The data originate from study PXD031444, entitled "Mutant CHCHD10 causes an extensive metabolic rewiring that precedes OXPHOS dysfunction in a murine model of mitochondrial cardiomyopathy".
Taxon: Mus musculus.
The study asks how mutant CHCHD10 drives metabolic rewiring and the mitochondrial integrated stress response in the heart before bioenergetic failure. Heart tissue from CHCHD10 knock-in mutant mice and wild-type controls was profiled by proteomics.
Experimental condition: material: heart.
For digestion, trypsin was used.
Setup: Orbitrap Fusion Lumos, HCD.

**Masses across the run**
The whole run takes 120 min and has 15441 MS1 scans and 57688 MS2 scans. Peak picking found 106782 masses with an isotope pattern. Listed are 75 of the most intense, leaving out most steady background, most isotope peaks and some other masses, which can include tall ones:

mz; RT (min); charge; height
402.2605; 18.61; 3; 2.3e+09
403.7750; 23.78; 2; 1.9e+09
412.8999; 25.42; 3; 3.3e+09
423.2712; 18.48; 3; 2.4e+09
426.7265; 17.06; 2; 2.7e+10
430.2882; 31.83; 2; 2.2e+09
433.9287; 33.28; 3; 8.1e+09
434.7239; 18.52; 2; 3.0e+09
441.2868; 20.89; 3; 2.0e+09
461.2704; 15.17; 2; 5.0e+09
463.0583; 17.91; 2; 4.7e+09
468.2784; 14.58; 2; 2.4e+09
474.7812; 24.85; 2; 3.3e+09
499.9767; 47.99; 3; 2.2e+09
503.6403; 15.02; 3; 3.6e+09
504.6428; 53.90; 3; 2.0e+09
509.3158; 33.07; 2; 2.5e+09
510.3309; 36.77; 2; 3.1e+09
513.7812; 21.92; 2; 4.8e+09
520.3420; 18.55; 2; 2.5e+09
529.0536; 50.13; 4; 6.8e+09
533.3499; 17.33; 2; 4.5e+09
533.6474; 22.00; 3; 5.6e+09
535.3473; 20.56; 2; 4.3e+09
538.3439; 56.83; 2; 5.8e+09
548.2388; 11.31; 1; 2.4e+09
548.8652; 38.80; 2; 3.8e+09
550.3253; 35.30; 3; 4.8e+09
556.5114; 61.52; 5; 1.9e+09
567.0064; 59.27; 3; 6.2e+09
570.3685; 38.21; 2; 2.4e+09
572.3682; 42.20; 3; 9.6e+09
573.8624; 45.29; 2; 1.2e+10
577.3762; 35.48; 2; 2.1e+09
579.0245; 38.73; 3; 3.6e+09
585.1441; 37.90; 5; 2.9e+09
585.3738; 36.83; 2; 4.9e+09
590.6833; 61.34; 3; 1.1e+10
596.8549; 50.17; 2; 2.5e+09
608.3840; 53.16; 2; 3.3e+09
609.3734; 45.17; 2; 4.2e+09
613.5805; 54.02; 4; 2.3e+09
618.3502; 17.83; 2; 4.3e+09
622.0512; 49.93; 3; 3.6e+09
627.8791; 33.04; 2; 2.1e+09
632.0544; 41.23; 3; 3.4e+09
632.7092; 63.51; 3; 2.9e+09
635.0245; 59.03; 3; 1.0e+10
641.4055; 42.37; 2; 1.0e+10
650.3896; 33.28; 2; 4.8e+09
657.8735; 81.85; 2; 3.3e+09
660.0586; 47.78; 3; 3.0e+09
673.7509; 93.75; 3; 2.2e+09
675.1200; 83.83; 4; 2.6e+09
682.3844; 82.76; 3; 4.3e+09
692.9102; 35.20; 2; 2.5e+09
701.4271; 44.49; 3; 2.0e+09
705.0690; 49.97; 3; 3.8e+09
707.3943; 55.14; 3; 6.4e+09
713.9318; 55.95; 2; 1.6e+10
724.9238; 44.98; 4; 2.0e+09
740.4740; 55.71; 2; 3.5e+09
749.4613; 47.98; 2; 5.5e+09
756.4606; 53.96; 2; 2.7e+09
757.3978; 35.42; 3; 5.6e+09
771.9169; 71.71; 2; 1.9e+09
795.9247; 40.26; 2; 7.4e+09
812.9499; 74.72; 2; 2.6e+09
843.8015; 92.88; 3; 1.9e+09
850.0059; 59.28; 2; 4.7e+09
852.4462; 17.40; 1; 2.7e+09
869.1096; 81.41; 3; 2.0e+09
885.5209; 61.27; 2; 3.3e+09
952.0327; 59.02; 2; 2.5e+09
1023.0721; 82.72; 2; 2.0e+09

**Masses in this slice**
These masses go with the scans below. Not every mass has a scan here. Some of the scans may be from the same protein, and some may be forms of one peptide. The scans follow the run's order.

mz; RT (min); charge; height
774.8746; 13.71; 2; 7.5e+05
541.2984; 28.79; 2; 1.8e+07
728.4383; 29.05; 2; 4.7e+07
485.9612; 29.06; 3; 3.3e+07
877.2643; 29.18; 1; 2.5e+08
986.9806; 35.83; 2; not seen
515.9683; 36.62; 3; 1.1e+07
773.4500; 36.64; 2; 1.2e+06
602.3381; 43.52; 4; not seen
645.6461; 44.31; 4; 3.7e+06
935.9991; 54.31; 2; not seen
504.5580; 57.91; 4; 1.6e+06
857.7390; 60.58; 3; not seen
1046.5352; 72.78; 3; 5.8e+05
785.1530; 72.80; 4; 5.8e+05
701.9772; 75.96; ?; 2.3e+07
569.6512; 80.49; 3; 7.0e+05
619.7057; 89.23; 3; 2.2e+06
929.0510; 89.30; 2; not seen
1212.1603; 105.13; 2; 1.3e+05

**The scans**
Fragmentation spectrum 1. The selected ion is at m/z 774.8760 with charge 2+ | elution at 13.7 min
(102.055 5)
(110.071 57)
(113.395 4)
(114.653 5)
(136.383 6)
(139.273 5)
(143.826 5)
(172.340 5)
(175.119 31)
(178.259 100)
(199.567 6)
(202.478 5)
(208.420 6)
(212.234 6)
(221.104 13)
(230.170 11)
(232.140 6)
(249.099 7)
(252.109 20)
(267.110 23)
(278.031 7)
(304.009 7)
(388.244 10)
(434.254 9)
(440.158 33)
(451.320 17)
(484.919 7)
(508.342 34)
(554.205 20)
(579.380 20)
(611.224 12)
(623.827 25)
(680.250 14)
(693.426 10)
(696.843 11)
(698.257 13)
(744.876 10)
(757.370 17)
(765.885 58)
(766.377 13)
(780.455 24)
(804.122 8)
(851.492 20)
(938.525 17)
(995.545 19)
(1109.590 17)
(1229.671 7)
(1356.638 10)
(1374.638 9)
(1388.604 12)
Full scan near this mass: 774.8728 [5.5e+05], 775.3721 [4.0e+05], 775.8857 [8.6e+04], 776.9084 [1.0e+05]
Ions assigned: 451.320 (y1 +K(tmtpro)) | 508.342 (y2 +G) | 579.380 (y3 +A) | 693.426 (y4 +N) | 780.455 (y5 +S) | 851.492 (y6 +A) | 938.525 (y7 +S) | 995.545 (y8 +G) | 1109.590 (y9 +N) | 623.827 (y10 2+ +H) | 440.158 (b3 +(ac)-MEH) | 554.205 (b4 +N) | 611.224 (b5 +G) | 698.257 (b6 +S) | 680.250 (b6-H2O) | 249.099 (internal EH-H2O) | 252.109 (internal HN) | 267.110 (internal EH) | 102.055 (immonium E) | 110.071 (immonium H)
What it could be:
- (ac)-MEHNGSASNAGK(tmtpro) - 99%
Source protein: Caveolae-associated protein 4 (Cavin4, A2AMM0)

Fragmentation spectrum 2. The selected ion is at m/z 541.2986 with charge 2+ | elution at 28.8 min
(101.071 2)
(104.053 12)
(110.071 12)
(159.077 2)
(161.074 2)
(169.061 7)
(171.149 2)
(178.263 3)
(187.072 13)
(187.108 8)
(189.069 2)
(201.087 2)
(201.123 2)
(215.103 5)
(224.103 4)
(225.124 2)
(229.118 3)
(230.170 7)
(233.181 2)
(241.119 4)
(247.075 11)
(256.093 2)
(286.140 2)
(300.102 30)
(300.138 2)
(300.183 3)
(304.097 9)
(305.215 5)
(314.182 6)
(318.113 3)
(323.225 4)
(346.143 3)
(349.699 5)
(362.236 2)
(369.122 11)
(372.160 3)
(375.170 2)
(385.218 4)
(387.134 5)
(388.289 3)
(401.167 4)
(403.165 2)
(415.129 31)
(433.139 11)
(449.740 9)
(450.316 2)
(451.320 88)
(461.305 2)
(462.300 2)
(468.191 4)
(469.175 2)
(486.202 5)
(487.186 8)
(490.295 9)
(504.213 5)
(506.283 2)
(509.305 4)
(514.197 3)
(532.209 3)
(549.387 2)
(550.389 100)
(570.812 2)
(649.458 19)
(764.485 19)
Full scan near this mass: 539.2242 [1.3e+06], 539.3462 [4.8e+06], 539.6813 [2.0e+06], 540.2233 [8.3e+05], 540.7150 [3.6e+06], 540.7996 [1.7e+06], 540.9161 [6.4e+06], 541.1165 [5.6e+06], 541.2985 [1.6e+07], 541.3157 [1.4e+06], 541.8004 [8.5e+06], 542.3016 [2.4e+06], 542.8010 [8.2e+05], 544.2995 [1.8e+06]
Ions assigned: 451.320 (y1 +K(tmtpro)) | 550.389 (y2 +V) | 649.458 (y3 +V) | 764.485 (y4 +D) | 187.072 (b2 +EG) | 318.113 (b3 +M) | 433.139 (b4 +D) | 532.209 (b5 +V) | 169.061 (b2-H2O) | 300.102 (b3-H2O) | 415.129 (b4-H2O) | 514.197 (b5-H2O) | 159.077 (a2) | 504.213 (a5) | 161.074 (internal GM-CO) | 187.108 (internal DV-CO) | 189.069 (internal GM) | 215.103 (internal DV) | 247.075 (internal MD) | 304.097 (internal GMD) | 346.143 (internal MDV) | 403.165 (internal GMDV) | 104.053 (immonium M) | 305.215 (intact tag)
What it could be:
- EGMDVVK(tmtpro) - 95%
Source protein: Peptidyl-prolyl cis-trans isomerase F, mitochondrial (Ppif, Q99KR7)

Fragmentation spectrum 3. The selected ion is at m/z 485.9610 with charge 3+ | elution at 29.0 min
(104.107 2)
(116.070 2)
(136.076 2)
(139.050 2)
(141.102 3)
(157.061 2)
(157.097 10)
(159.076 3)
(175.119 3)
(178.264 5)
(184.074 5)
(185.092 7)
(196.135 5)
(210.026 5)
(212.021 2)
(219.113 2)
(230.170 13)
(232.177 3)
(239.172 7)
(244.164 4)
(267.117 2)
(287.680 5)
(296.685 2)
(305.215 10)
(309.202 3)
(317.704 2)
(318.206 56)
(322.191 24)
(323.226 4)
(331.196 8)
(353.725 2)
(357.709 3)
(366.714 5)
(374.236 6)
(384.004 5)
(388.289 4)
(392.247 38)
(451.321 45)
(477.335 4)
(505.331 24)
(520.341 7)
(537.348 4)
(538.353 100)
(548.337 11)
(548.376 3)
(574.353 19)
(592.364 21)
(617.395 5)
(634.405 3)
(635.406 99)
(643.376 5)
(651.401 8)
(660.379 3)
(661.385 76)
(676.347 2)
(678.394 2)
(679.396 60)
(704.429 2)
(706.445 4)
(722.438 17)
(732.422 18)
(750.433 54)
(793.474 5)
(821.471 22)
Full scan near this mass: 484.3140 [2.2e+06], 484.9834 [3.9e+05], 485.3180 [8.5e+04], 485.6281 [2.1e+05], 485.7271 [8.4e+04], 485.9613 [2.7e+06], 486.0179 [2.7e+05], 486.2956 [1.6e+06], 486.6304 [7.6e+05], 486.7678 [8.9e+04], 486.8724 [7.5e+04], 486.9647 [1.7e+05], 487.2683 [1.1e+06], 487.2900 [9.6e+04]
Ions assigned: 451.321 (y1 +K(tmtpro)) | 538.353 (y2 +S) | 635.406 (y3 +P) | 318.206 (y3 2+) | 706.445 (y4 +A) | 353.725 (y4 2+) | 392.247 (b1 +(tmtpro)-S) | 505.331 (b2 +I) | 592.364 (b3 +S) | 679.396 (b4 +S) | 750.433 (b5 +A) | 821.471 (b6 +A) | 520.341 (y2-H2O) | 617.395 (y3-H2O) | 309.202 (y3-H2O 2+) | 574.353 (b3-H2O) | 661.385 (b4-H2O) | 732.422 (b5-H2O) | 477.335 (a2) | 651.401 (a4) | 722.438 (a5) | 793.474 (a6) | 157.097 (internal PS-CO) | 159.076 (internal SA) | 185.092 (internal PS) | 305.215 (intact tag)
What it could be:
- (tmtpro)-SISSAAPSK(tmtpro) - 99%
Source protein: Caveolae-associated protein 4 (Cavin4, A2AMM0)

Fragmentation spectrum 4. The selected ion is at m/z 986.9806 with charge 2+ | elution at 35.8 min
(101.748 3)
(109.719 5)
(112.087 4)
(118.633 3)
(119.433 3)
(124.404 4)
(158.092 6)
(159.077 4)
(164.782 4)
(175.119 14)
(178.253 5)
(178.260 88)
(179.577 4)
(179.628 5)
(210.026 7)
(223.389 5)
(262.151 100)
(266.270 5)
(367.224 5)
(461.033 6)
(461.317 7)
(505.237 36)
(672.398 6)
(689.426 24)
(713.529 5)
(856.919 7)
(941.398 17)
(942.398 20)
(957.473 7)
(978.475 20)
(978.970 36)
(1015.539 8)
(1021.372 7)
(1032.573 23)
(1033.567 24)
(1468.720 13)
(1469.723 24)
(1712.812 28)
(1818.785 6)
Ions assigned: 175.119 (y1 +R) | 262.151 (y2 +S) | 505.237 (y4 +QD) | 941.398 (y8) | 461.317 (b1 +(tmtpro)-R) | 689.426 (b3 +LD) | 1032.573 (b6 +VED) | 1468.720 (b10) | 158.092 (y1-NH3) | 672.398 (b3-NH3) | 1015.539 (b6-NH3) | 978.475 (precursor-NH3 2+) | 112.087 (immonium R-NH3) | 978.970 (precursor-NH3 2+ M+1)
What it could be:
- (tmtpro)-RLDVEDSSFDQDSR - 90%
Source protein: Actin-binding LIM protein 2 (Ablim2, Q8BL65)

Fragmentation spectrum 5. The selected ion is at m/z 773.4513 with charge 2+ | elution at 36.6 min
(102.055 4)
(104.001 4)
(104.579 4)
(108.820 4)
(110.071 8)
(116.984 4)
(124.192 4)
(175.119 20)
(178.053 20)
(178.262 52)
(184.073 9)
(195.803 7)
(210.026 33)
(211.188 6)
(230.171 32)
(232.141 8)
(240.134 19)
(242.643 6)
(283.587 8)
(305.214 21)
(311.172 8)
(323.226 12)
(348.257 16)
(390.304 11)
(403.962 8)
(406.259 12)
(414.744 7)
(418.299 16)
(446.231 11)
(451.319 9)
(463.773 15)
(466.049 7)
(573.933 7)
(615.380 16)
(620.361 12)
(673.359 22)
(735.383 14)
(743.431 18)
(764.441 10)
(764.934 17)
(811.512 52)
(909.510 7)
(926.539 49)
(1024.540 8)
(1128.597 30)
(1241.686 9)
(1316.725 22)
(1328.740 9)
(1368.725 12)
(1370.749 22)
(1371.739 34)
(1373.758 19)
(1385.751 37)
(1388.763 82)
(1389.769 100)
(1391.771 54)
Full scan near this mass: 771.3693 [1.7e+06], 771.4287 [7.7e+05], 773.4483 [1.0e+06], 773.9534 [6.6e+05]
Ions assigned: 175.119 (y1 +R) | 232.141 (y2 +G) | 811.512 (y4 +K(tmtpro)F) | 406.259 (y4 2+) | 926.539 (y5 +D) | 463.773 (y5 2+) | 1128.597 (y7 +SD) | 418.299 (b1 +(tmtpro)-I) | 620.361 (b3 +SD) | 735.383 (b4 +D) | 909.510 (y5-NH3) | 1024.540 (y6-NH3) | 390.304 (a1) | 764.441 (precursor-H2O 2+) | 764.934 (precursor-NH3 2+) | 305.214 (intact tag)
What it could be:
- (tmtpro)-ISDDK(tmtpro)FGR - 95%
Source protein: Coatomer subunit delta (Arcn1, Q5XJY5)

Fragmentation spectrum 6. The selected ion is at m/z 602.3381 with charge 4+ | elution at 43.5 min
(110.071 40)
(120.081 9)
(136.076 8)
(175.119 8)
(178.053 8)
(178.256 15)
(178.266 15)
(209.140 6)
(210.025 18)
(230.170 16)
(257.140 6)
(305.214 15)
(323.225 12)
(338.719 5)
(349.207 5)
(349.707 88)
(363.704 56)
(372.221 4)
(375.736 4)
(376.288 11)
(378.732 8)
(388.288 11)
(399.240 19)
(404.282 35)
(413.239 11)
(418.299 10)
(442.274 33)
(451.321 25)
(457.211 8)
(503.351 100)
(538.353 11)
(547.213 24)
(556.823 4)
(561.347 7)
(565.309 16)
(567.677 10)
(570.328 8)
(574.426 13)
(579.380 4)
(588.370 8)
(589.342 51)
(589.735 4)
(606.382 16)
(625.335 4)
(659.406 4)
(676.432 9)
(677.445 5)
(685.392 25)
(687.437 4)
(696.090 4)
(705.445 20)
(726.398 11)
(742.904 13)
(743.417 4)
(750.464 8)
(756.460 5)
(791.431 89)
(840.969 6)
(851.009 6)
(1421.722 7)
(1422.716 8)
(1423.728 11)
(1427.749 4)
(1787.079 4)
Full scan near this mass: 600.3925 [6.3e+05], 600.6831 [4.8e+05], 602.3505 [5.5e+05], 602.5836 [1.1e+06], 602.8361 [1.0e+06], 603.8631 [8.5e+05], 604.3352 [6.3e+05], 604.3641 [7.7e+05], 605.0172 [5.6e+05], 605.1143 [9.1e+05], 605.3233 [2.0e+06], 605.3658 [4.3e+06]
Ions assigned: 175.119 (y1 +R) | 565.309 (y4 +NIY) | 556.823 (y6 2+ +K(tmtpro)D) | 685.392 (y9 2+ +TGV) | 742.904 (y10 2+ +D) | 791.431 (y11 2+ +P) | 840.969 (y12 2+ +V) | 442.274 (b1 +(tmtpro)-H) | 589.342 (b2 +F) | 726.398 (b3 +H) | 363.704 (b3 2+) | 413.239 (b4 2+ +V) | 561.347 (a2) | 110.071 (immonium H) | 120.081 (immonium F) | 136.076 (immonium Y) | 305.214 (intact tag)
What it could be:
- (tmtpro)-HFHVPDTGVK(tmtpro)DNIYR - 99%
Source protein: Actin-binding LIM protein 2 (Ablim2, Q8BL65)

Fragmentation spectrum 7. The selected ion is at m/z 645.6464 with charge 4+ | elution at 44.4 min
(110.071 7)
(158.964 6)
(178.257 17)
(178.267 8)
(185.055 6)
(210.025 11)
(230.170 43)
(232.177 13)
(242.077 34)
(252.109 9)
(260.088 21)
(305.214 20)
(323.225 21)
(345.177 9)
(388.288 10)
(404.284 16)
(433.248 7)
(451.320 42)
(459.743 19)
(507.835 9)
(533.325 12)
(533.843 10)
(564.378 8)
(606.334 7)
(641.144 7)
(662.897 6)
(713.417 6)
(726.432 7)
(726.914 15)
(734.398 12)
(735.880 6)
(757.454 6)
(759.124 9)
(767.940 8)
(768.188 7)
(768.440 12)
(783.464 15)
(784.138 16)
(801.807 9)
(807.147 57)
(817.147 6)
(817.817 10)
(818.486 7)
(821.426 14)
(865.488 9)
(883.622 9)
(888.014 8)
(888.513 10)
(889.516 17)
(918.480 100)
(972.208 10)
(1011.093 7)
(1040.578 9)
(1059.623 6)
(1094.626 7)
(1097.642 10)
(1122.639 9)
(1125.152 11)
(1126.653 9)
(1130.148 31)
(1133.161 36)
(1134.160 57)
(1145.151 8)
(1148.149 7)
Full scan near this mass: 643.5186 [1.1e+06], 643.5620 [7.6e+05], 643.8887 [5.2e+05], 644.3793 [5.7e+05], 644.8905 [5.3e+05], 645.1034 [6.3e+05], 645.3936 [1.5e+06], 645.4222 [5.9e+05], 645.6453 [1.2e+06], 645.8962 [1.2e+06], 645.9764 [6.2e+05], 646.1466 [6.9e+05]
Ions assigned: 451.320 (y1 +K(tmtpro)) | 883.622 (y2 +K(tmtpro)) | 507.835 (y3 2+ +M) | 564.378 (y4 2+ +I) | 757.454 (y7 2+ +QEE) | 404.284 (b1 +(tmtpro)-V) | 533.325 (b2 +E) | 533.843 (b4 2+ +TK(tmtpro)) | 726.914 (b7 2+ +QEE) | 783.464 (b8 2+ +I) | 641.144 (precursor-H2O 4+) | 305.214 (intact tag)
What it could be:
- (tmtpro)-VETK(tmtpro)QEEIMK(tmtpro)K(tmtpro) - 99%
Source protein: Caveolae-associated protein 4 (Cavin4, A2AMM0)

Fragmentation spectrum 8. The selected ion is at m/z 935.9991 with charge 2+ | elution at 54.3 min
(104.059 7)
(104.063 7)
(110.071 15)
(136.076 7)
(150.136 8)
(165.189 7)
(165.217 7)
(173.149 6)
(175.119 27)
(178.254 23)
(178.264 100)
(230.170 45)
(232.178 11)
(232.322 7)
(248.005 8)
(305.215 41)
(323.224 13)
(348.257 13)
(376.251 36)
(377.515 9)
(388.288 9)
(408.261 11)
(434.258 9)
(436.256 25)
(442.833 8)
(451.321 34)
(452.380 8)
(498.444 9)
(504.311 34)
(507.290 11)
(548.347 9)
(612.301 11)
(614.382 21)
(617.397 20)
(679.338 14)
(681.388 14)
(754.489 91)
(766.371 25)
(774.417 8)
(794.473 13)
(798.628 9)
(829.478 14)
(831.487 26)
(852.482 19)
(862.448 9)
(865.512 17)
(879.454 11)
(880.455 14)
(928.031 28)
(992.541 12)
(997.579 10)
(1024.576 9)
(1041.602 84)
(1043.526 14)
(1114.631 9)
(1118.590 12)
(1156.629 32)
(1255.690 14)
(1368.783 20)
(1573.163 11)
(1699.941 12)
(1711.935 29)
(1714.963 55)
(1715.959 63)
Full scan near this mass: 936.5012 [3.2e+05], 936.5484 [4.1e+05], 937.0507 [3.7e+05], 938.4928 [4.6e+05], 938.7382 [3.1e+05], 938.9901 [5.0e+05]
Ions assigned: 451.321 (y1 +K(tmtpro)) | 614.382 (y2 +Y) | 829.478 (y4 +SQ) | 992.541 (y5 +Y) | 436.256 (b1 +(tmtpro)-M) | 507.290 (b2 +A) | 679.338 (b4 +GD) | 766.371 (b5 +S) | 879.454 (b6 +L) | 408.261 (a1) | 136.076 (immonium Y) | 305.215 (intact tag)
What it could be:
- (tmtpro)-MAGDSLYSQYK(tmtpro) - 90%
Source protein: a variant or close relative of Actin-binding LIM protein 2 (Ablim2, Q8BL65)
Likely interfering peptide: (tmtpro)-AQLVDTADK(tmtpro)FR, 2+, precursor 936.54. Ions: 175.119 (y1) | 504.311 (b2) | 617.397 (b3) | 754.489 (y3) | 831.487 (b5) | 1041.602 (y6) | 1156.629 (y7) | 1255.690 (y8) | 1368.783 (y9)

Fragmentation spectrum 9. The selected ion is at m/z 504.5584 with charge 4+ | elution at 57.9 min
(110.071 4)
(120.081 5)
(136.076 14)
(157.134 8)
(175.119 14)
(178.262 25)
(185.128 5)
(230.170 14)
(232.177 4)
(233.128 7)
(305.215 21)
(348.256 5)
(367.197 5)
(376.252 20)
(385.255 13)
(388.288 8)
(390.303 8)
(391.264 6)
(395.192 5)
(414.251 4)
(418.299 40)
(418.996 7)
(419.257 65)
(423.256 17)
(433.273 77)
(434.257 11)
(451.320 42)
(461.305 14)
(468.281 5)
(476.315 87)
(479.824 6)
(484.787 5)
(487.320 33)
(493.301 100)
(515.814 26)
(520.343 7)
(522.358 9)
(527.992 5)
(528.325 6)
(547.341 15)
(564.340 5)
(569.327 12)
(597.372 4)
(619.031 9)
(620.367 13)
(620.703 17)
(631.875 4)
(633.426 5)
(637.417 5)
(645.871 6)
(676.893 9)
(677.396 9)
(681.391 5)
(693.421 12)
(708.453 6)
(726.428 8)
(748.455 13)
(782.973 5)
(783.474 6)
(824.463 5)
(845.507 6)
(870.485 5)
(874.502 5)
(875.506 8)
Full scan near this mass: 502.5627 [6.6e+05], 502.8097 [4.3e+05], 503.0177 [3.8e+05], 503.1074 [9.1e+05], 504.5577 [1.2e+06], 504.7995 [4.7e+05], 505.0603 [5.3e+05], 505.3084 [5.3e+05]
Ions assigned: 175.119 (y1 +R) | 385.255 (y3 +PL) | 493.301 (y8 2+) | 527.992 (y13 3+) | 434.257 (b1 +(tmtpro)-E) | 547.341 (b2 +I) | 515.814 (b6 2+) | 564.340 (b7 2+ +P) | 645.871 (b8 2+ +Y) | 681.391 (b9 2+ +A) | 637.417 (y5-NH3) | 708.453 (y6-NH3) | 484.787 (y8-NH3 2+) | 676.893 (y11-NH3 2+) | 726.428 (y12-NH3 2+) | 782.973 (y13-NH3 2+) | 136.076 (immonium Y) | 305.215 (intact tag) | 528.325 (y13 3+ M+1) | 677.396 (y11-NH3 2+ M+1) | 783.474 (y13-NH3 2+ M+1)
What it could be:
- (tmtpro)-EIVIRDPYALRPLR - 99%
Source protein: Phosphorylase b kinase gamma catalytic chain, skeletal muscle/heart isoform (Phkg1, P07934)

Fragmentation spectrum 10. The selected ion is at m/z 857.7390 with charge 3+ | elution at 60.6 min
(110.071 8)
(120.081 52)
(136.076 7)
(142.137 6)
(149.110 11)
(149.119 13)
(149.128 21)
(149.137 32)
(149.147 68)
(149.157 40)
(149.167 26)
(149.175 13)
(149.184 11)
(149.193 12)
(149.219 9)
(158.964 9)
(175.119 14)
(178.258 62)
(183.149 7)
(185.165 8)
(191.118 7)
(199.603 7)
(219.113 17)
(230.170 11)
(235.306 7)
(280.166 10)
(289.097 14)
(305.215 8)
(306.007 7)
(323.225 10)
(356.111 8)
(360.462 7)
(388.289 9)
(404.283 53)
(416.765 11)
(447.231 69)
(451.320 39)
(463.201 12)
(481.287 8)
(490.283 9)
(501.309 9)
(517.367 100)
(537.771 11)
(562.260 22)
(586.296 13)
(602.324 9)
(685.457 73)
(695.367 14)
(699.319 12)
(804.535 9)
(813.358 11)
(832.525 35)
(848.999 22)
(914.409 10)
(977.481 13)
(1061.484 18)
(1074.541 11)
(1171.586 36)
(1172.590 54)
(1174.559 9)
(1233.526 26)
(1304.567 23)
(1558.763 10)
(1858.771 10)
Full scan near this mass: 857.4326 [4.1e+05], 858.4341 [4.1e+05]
Ions assigned: 175.119 (y1 +R) | 447.231 (y5) | 562.260 (y6 +N(deam)) | 699.319 (y7 +H) | 813.358 (y8 +N) | 914.409 (y9 +T) | 1061.484 (y10 +F) | 1233.526 (y12 +GD) | 1304.567 (y13 +A) | 404.283 (b1 +(tmtpro)-V) | 517.367 (b2 +I) | 685.457 (b4 +PA) | 832.525 (b5 +F) | 804.535 (a5) | 191.118 (internal AF-CO) | 219.113 (internal AF) | 289.097 (internal C(cam)Q) | 463.201 (internal PAFM(ox)) | 110.071 (immonium H) | 120.081 (immonium F) | 305.215 (intact tag)
What it could be:
- (tmtpro)-VIPAFM(ox)C(cam)QAGDFTNHN(deam)GTGGR - 99%
Source protein: Peptidyl-prolyl cis-trans isomerase F, mitochondrial (Ppif, Q99KR7)

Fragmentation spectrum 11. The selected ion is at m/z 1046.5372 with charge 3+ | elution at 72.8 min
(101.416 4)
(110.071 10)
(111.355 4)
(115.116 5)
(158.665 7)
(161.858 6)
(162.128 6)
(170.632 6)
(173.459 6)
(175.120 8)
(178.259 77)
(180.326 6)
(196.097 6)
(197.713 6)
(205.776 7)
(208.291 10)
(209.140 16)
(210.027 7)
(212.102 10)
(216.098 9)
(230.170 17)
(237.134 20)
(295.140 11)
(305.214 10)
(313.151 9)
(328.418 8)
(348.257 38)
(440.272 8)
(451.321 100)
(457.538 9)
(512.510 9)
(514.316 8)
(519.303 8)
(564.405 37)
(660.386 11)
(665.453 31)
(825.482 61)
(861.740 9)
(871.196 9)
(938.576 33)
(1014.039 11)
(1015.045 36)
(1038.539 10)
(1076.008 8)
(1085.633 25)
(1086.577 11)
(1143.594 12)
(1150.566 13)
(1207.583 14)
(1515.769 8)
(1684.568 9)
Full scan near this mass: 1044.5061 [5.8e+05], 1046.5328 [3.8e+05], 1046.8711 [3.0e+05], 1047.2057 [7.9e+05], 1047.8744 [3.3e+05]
Ions assigned: 451.321 (y1 +K(tmtpro)) | 564.405 (y2 +I) | 665.453 (y3 +T) | 825.482 (y4 +C(cam)) | 938.576 (y5 +I) | 1085.633 (y6 +F) | 237.134 (b2 +HV) | 660.386 (b7) | 1150.566 (b12) | 1207.583 (b13 +G) | 1086.577 (b12-CH4SO) | 1143.594 (b13-CH4SO) | 209.140 (a2) | 212.102 (internal PN) | 216.098 (internal NT) | 295.140 (internal PNT-H2O) | 313.151 (internal PNT) | 110.071 (immonium H) | 305.214 (intact tag)
What it could be:
- HVGPGVLSM(ox)ANAGPNTNGSQFFIC(cam)TIK(tmtpro) - 85%
Source protein: Peptidyl-prolyl cis-trans isomerase F, mitochondrial (Ppif, Q99KR7)

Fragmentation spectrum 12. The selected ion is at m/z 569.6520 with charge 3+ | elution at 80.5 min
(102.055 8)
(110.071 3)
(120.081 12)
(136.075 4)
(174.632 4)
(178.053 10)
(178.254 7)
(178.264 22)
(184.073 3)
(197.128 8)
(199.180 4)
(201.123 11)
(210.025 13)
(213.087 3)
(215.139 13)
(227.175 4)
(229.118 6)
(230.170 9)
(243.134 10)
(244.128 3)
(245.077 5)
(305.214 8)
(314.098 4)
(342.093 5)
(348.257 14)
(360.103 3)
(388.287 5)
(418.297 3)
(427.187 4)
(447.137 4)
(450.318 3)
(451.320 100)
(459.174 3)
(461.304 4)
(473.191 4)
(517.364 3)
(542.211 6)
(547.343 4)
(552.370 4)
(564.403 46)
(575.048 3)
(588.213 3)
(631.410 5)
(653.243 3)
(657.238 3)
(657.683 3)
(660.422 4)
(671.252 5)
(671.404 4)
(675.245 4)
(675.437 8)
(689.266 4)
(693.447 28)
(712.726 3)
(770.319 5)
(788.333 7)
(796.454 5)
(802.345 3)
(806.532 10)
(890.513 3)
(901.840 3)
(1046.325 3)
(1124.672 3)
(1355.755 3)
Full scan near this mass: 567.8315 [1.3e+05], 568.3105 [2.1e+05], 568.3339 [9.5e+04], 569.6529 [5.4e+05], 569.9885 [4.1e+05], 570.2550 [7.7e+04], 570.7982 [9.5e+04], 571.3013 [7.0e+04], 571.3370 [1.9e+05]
Ions assigned: 451.320 (y1 +K(tmtpro)) | 564.403 (y2 +L) | 693.447 (y3 +E) | 806.532 (y4 +L) | 229.118 (b2 +VE) | 459.174 (b4 +DD) | 588.213 (b5 +E) | 675.245 (b6 +S) | 788.333 (b7 +L) | 675.437 (y3-H2O) | 657.238 (b6-H2O) | 770.319 (b7-H2O) | 201.123 (a2) | 199.180 (internal LL-CO) | 215.139 (internal LE-CO) | 227.175 (internal LL) | 243.134 (internal LE) | 245.077 (internal ED) | 342.093 (internal EDD-H2O) | 360.103 (internal EDD) | 447.137 (internal DDES) | 102.055 (immonium E) | 305.214 (intact tag)
What it could be:
- VEDDESLLLELK(tmtpro) - 99%
Source protein: Caveolae-associated protein 4 (Cavin4, A2AMM0)

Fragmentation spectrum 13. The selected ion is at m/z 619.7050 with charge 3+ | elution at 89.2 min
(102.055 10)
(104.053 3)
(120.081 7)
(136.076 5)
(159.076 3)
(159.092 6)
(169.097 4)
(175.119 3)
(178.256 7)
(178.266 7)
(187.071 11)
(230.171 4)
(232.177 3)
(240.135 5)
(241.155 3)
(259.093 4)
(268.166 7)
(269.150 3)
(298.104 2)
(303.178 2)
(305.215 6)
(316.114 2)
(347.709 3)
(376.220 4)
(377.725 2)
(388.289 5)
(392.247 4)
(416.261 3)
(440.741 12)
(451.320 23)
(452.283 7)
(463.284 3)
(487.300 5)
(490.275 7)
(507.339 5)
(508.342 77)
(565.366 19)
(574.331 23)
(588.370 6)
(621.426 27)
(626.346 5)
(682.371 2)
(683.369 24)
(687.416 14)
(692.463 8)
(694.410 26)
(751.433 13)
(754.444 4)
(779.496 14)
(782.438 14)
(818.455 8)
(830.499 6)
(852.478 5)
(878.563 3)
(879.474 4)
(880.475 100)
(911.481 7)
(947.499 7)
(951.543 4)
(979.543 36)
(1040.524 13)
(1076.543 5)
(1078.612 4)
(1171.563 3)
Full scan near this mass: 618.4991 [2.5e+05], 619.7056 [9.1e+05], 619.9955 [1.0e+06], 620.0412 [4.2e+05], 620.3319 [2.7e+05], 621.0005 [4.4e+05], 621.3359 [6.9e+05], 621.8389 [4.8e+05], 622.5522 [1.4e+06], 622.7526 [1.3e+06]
Ions assigned: 451.320 (y1 +K(tmtpro)) | 508.342 (y2 +G) | 621.426 (y3 +L) | 692.463 (y4 +A) | 779.496 (y5 +S) | 878.563 (y6 +V) | 452.283 (b1 +(tmtpro)-F) | 565.366 (b2 +I) | 694.410 (b3 +E) | 751.433 (b4 +G) | 880.475 (b5 +E) | 979.543 (b6 +V) | 1078.612 (b7 +V) | 852.478 (a5) | 951.543 (a6) | 159.076 (internal SA) | 187.071 (internal EG) | 298.104 (internal EGE-H2O) | 316.114 (internal EGE) | 102.055 (immonium E) | 120.081 (immonium F) | 305.215 (intact tag)
What it could be:
- (tmtpro)-FIEGEVVSALGK(tmtpro) - 99%
Source protein: Actin-binding LIM protein 2 (Ablim2, Q8BL65)
Likely interfering peptide: (tmtpro)-TGYGVEEMISALQR, 3+, precursor 620.00. Ions: 175.119 (y1) | 303.178 (y2) | 416.261 (y3) | 463.284 (b2) | 487.300 (y4) | 574.331 (y5) | 626.346 (b3) | 683.369 (b4) | 687.416 (y6) | 782.438 (b5) | 818.455 (y7) | 911.481 (b6) | 947.499 (y8) | 1040.524 (b7) | 1076.543 (y9) | 1171.563 (b8)

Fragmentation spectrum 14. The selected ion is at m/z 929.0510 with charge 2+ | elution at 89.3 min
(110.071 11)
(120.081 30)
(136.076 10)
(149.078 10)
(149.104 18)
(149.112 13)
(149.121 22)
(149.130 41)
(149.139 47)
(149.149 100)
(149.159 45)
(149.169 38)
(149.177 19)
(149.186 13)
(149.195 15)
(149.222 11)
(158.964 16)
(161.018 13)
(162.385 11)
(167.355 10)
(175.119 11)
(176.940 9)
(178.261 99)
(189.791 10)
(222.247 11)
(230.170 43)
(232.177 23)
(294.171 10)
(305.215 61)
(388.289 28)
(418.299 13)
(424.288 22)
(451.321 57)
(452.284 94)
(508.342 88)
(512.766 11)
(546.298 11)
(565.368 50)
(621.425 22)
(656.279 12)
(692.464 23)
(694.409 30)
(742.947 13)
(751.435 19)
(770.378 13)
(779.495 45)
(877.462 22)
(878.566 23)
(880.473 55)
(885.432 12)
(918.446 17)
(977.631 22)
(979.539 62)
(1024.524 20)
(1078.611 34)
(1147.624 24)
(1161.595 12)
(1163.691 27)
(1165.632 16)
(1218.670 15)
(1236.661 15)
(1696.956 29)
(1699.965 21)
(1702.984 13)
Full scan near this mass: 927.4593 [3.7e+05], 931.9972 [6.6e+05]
The same neutral mass as scan 13, at another charge and at about the same time. Recurring here: that scan's b6, b7, y1, y2, y3, y4, y5 and y6.
Ions assigned: 451.321 (y1 +K(tmtpro)) | 508.342 (y2 +G) | 621.425 (y3 +L) | 692.464 (y4 +A) | 779.495 (y5 +S) | 878.566 (y6 +V) | 977.631 (y7 +V) | 1163.691 (y9 +GE) | 452.284 (b1 +(tmtpro)-F) | 565.368 (b2 +I) | 694.409 (b3 +E) | 751.435 (b4 +G) | 880.473 (b5 +E) | 979.539 (b6 +V) | 1078.611 (b7 +V) | 1165.632 (b8 +S) | 1147.624 (b8-H2O) | 1218.670 (b9-H2O) | 424.288 (a1) | 120.081 (immonium F) | 305.215 (intact tag)
What it could be:
- (tmtpro)-FIEGEVVSALGK(tmtpro) - 99%
Source protein: Actin-binding LIM protein 2 (Ablim2, Q8BL65)

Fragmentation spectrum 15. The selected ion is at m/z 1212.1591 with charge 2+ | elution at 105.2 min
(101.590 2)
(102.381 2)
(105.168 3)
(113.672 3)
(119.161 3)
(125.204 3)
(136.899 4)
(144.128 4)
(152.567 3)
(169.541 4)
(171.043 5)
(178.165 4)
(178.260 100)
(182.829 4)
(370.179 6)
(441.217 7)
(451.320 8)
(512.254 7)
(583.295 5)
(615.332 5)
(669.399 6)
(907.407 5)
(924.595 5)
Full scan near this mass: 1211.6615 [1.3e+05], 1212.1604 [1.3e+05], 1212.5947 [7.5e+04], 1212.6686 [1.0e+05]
Ions assigned: none
What it could be: unknown

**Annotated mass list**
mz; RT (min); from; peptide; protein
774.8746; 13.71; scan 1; (ac)-MEHNGSASNAGK(tmtpro); Cavin4
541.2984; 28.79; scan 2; EGMDVVK(tmtpro); Ppif
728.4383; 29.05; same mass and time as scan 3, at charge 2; (tmtpro)-SISSAAPSK(tmtpro); Cavin4
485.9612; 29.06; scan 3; (tmtpro)-SISSAAPSK(tmtpro); Cavin4
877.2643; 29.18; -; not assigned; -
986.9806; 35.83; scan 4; (tmtpro)-RLDVEDSSFDQDSR; Ablim2
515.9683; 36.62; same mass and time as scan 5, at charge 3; (tmtpro)-ISDDK(tmtpro)FGR; Arcn1
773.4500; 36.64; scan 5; (tmtpro)-ISDDK(tmtpro)FGR; Arcn1
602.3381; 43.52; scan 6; (tmtpro)-HFHVPDTGVK(tmtpro)DNIYR; Ablim2
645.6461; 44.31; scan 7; (tmtpro)-VETK(tmtpro)QEEIMK(tmtpro)K(tmtpro); Cavin4
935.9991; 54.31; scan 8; (tmtpro)-MAGDSLYSQYK(tmtpro); a variant or close relative of Ablim2
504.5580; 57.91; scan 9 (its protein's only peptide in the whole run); (tmtpro)-EIVIRDPYALRPLR; Phkg1 (rests on one peptide)
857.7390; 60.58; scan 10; (tmtpro)-VIPAFM(ox)C(cam)QAGDFTNHN(deam)GTGGR; Ppif
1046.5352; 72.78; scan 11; HVGPGVLSM(ox)ANAGPNTNGSQFFIC(cam)TIK(tmtpro); Ppif
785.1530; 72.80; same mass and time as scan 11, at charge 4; HVGPGVLSM(ox)ANAGPNTNGSQFFIC(cam)TIK(tmtpro); Ppif
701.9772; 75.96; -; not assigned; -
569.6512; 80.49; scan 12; VEDDESLLLELK(tmtpro); Cavin4
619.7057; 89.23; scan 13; (tmtpro)-FIEGEVVSALGK(tmtpro); Ablim2
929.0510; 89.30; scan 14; (tmtpro)-FIEGEVVSALGK(tmtpro); Ablim2
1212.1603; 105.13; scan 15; not assigned; -

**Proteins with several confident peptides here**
- Scans 1, 3, 7 and 12: 4 peptides of Caveolae-associated protein 4 (Cavin4, A2AMM0). These scans cover residues 1-12, 117-127, 257-265 and 348-359 of its 362 residues.
- Scans 2, 10 and 11: 3 peptides of Peptidyl-prolyl cis-trans isomerase F, mitochondrial (Ppif, Q99KR7). These scans cover residues 97-117, 133-159 and 175-181 of its 206 residues.
- Scans 4, 6, 8, 13 and 14: 4 peptides of Actin-binding LIM protein 2 (Ablim2, Q8BL65) or of its close relatives.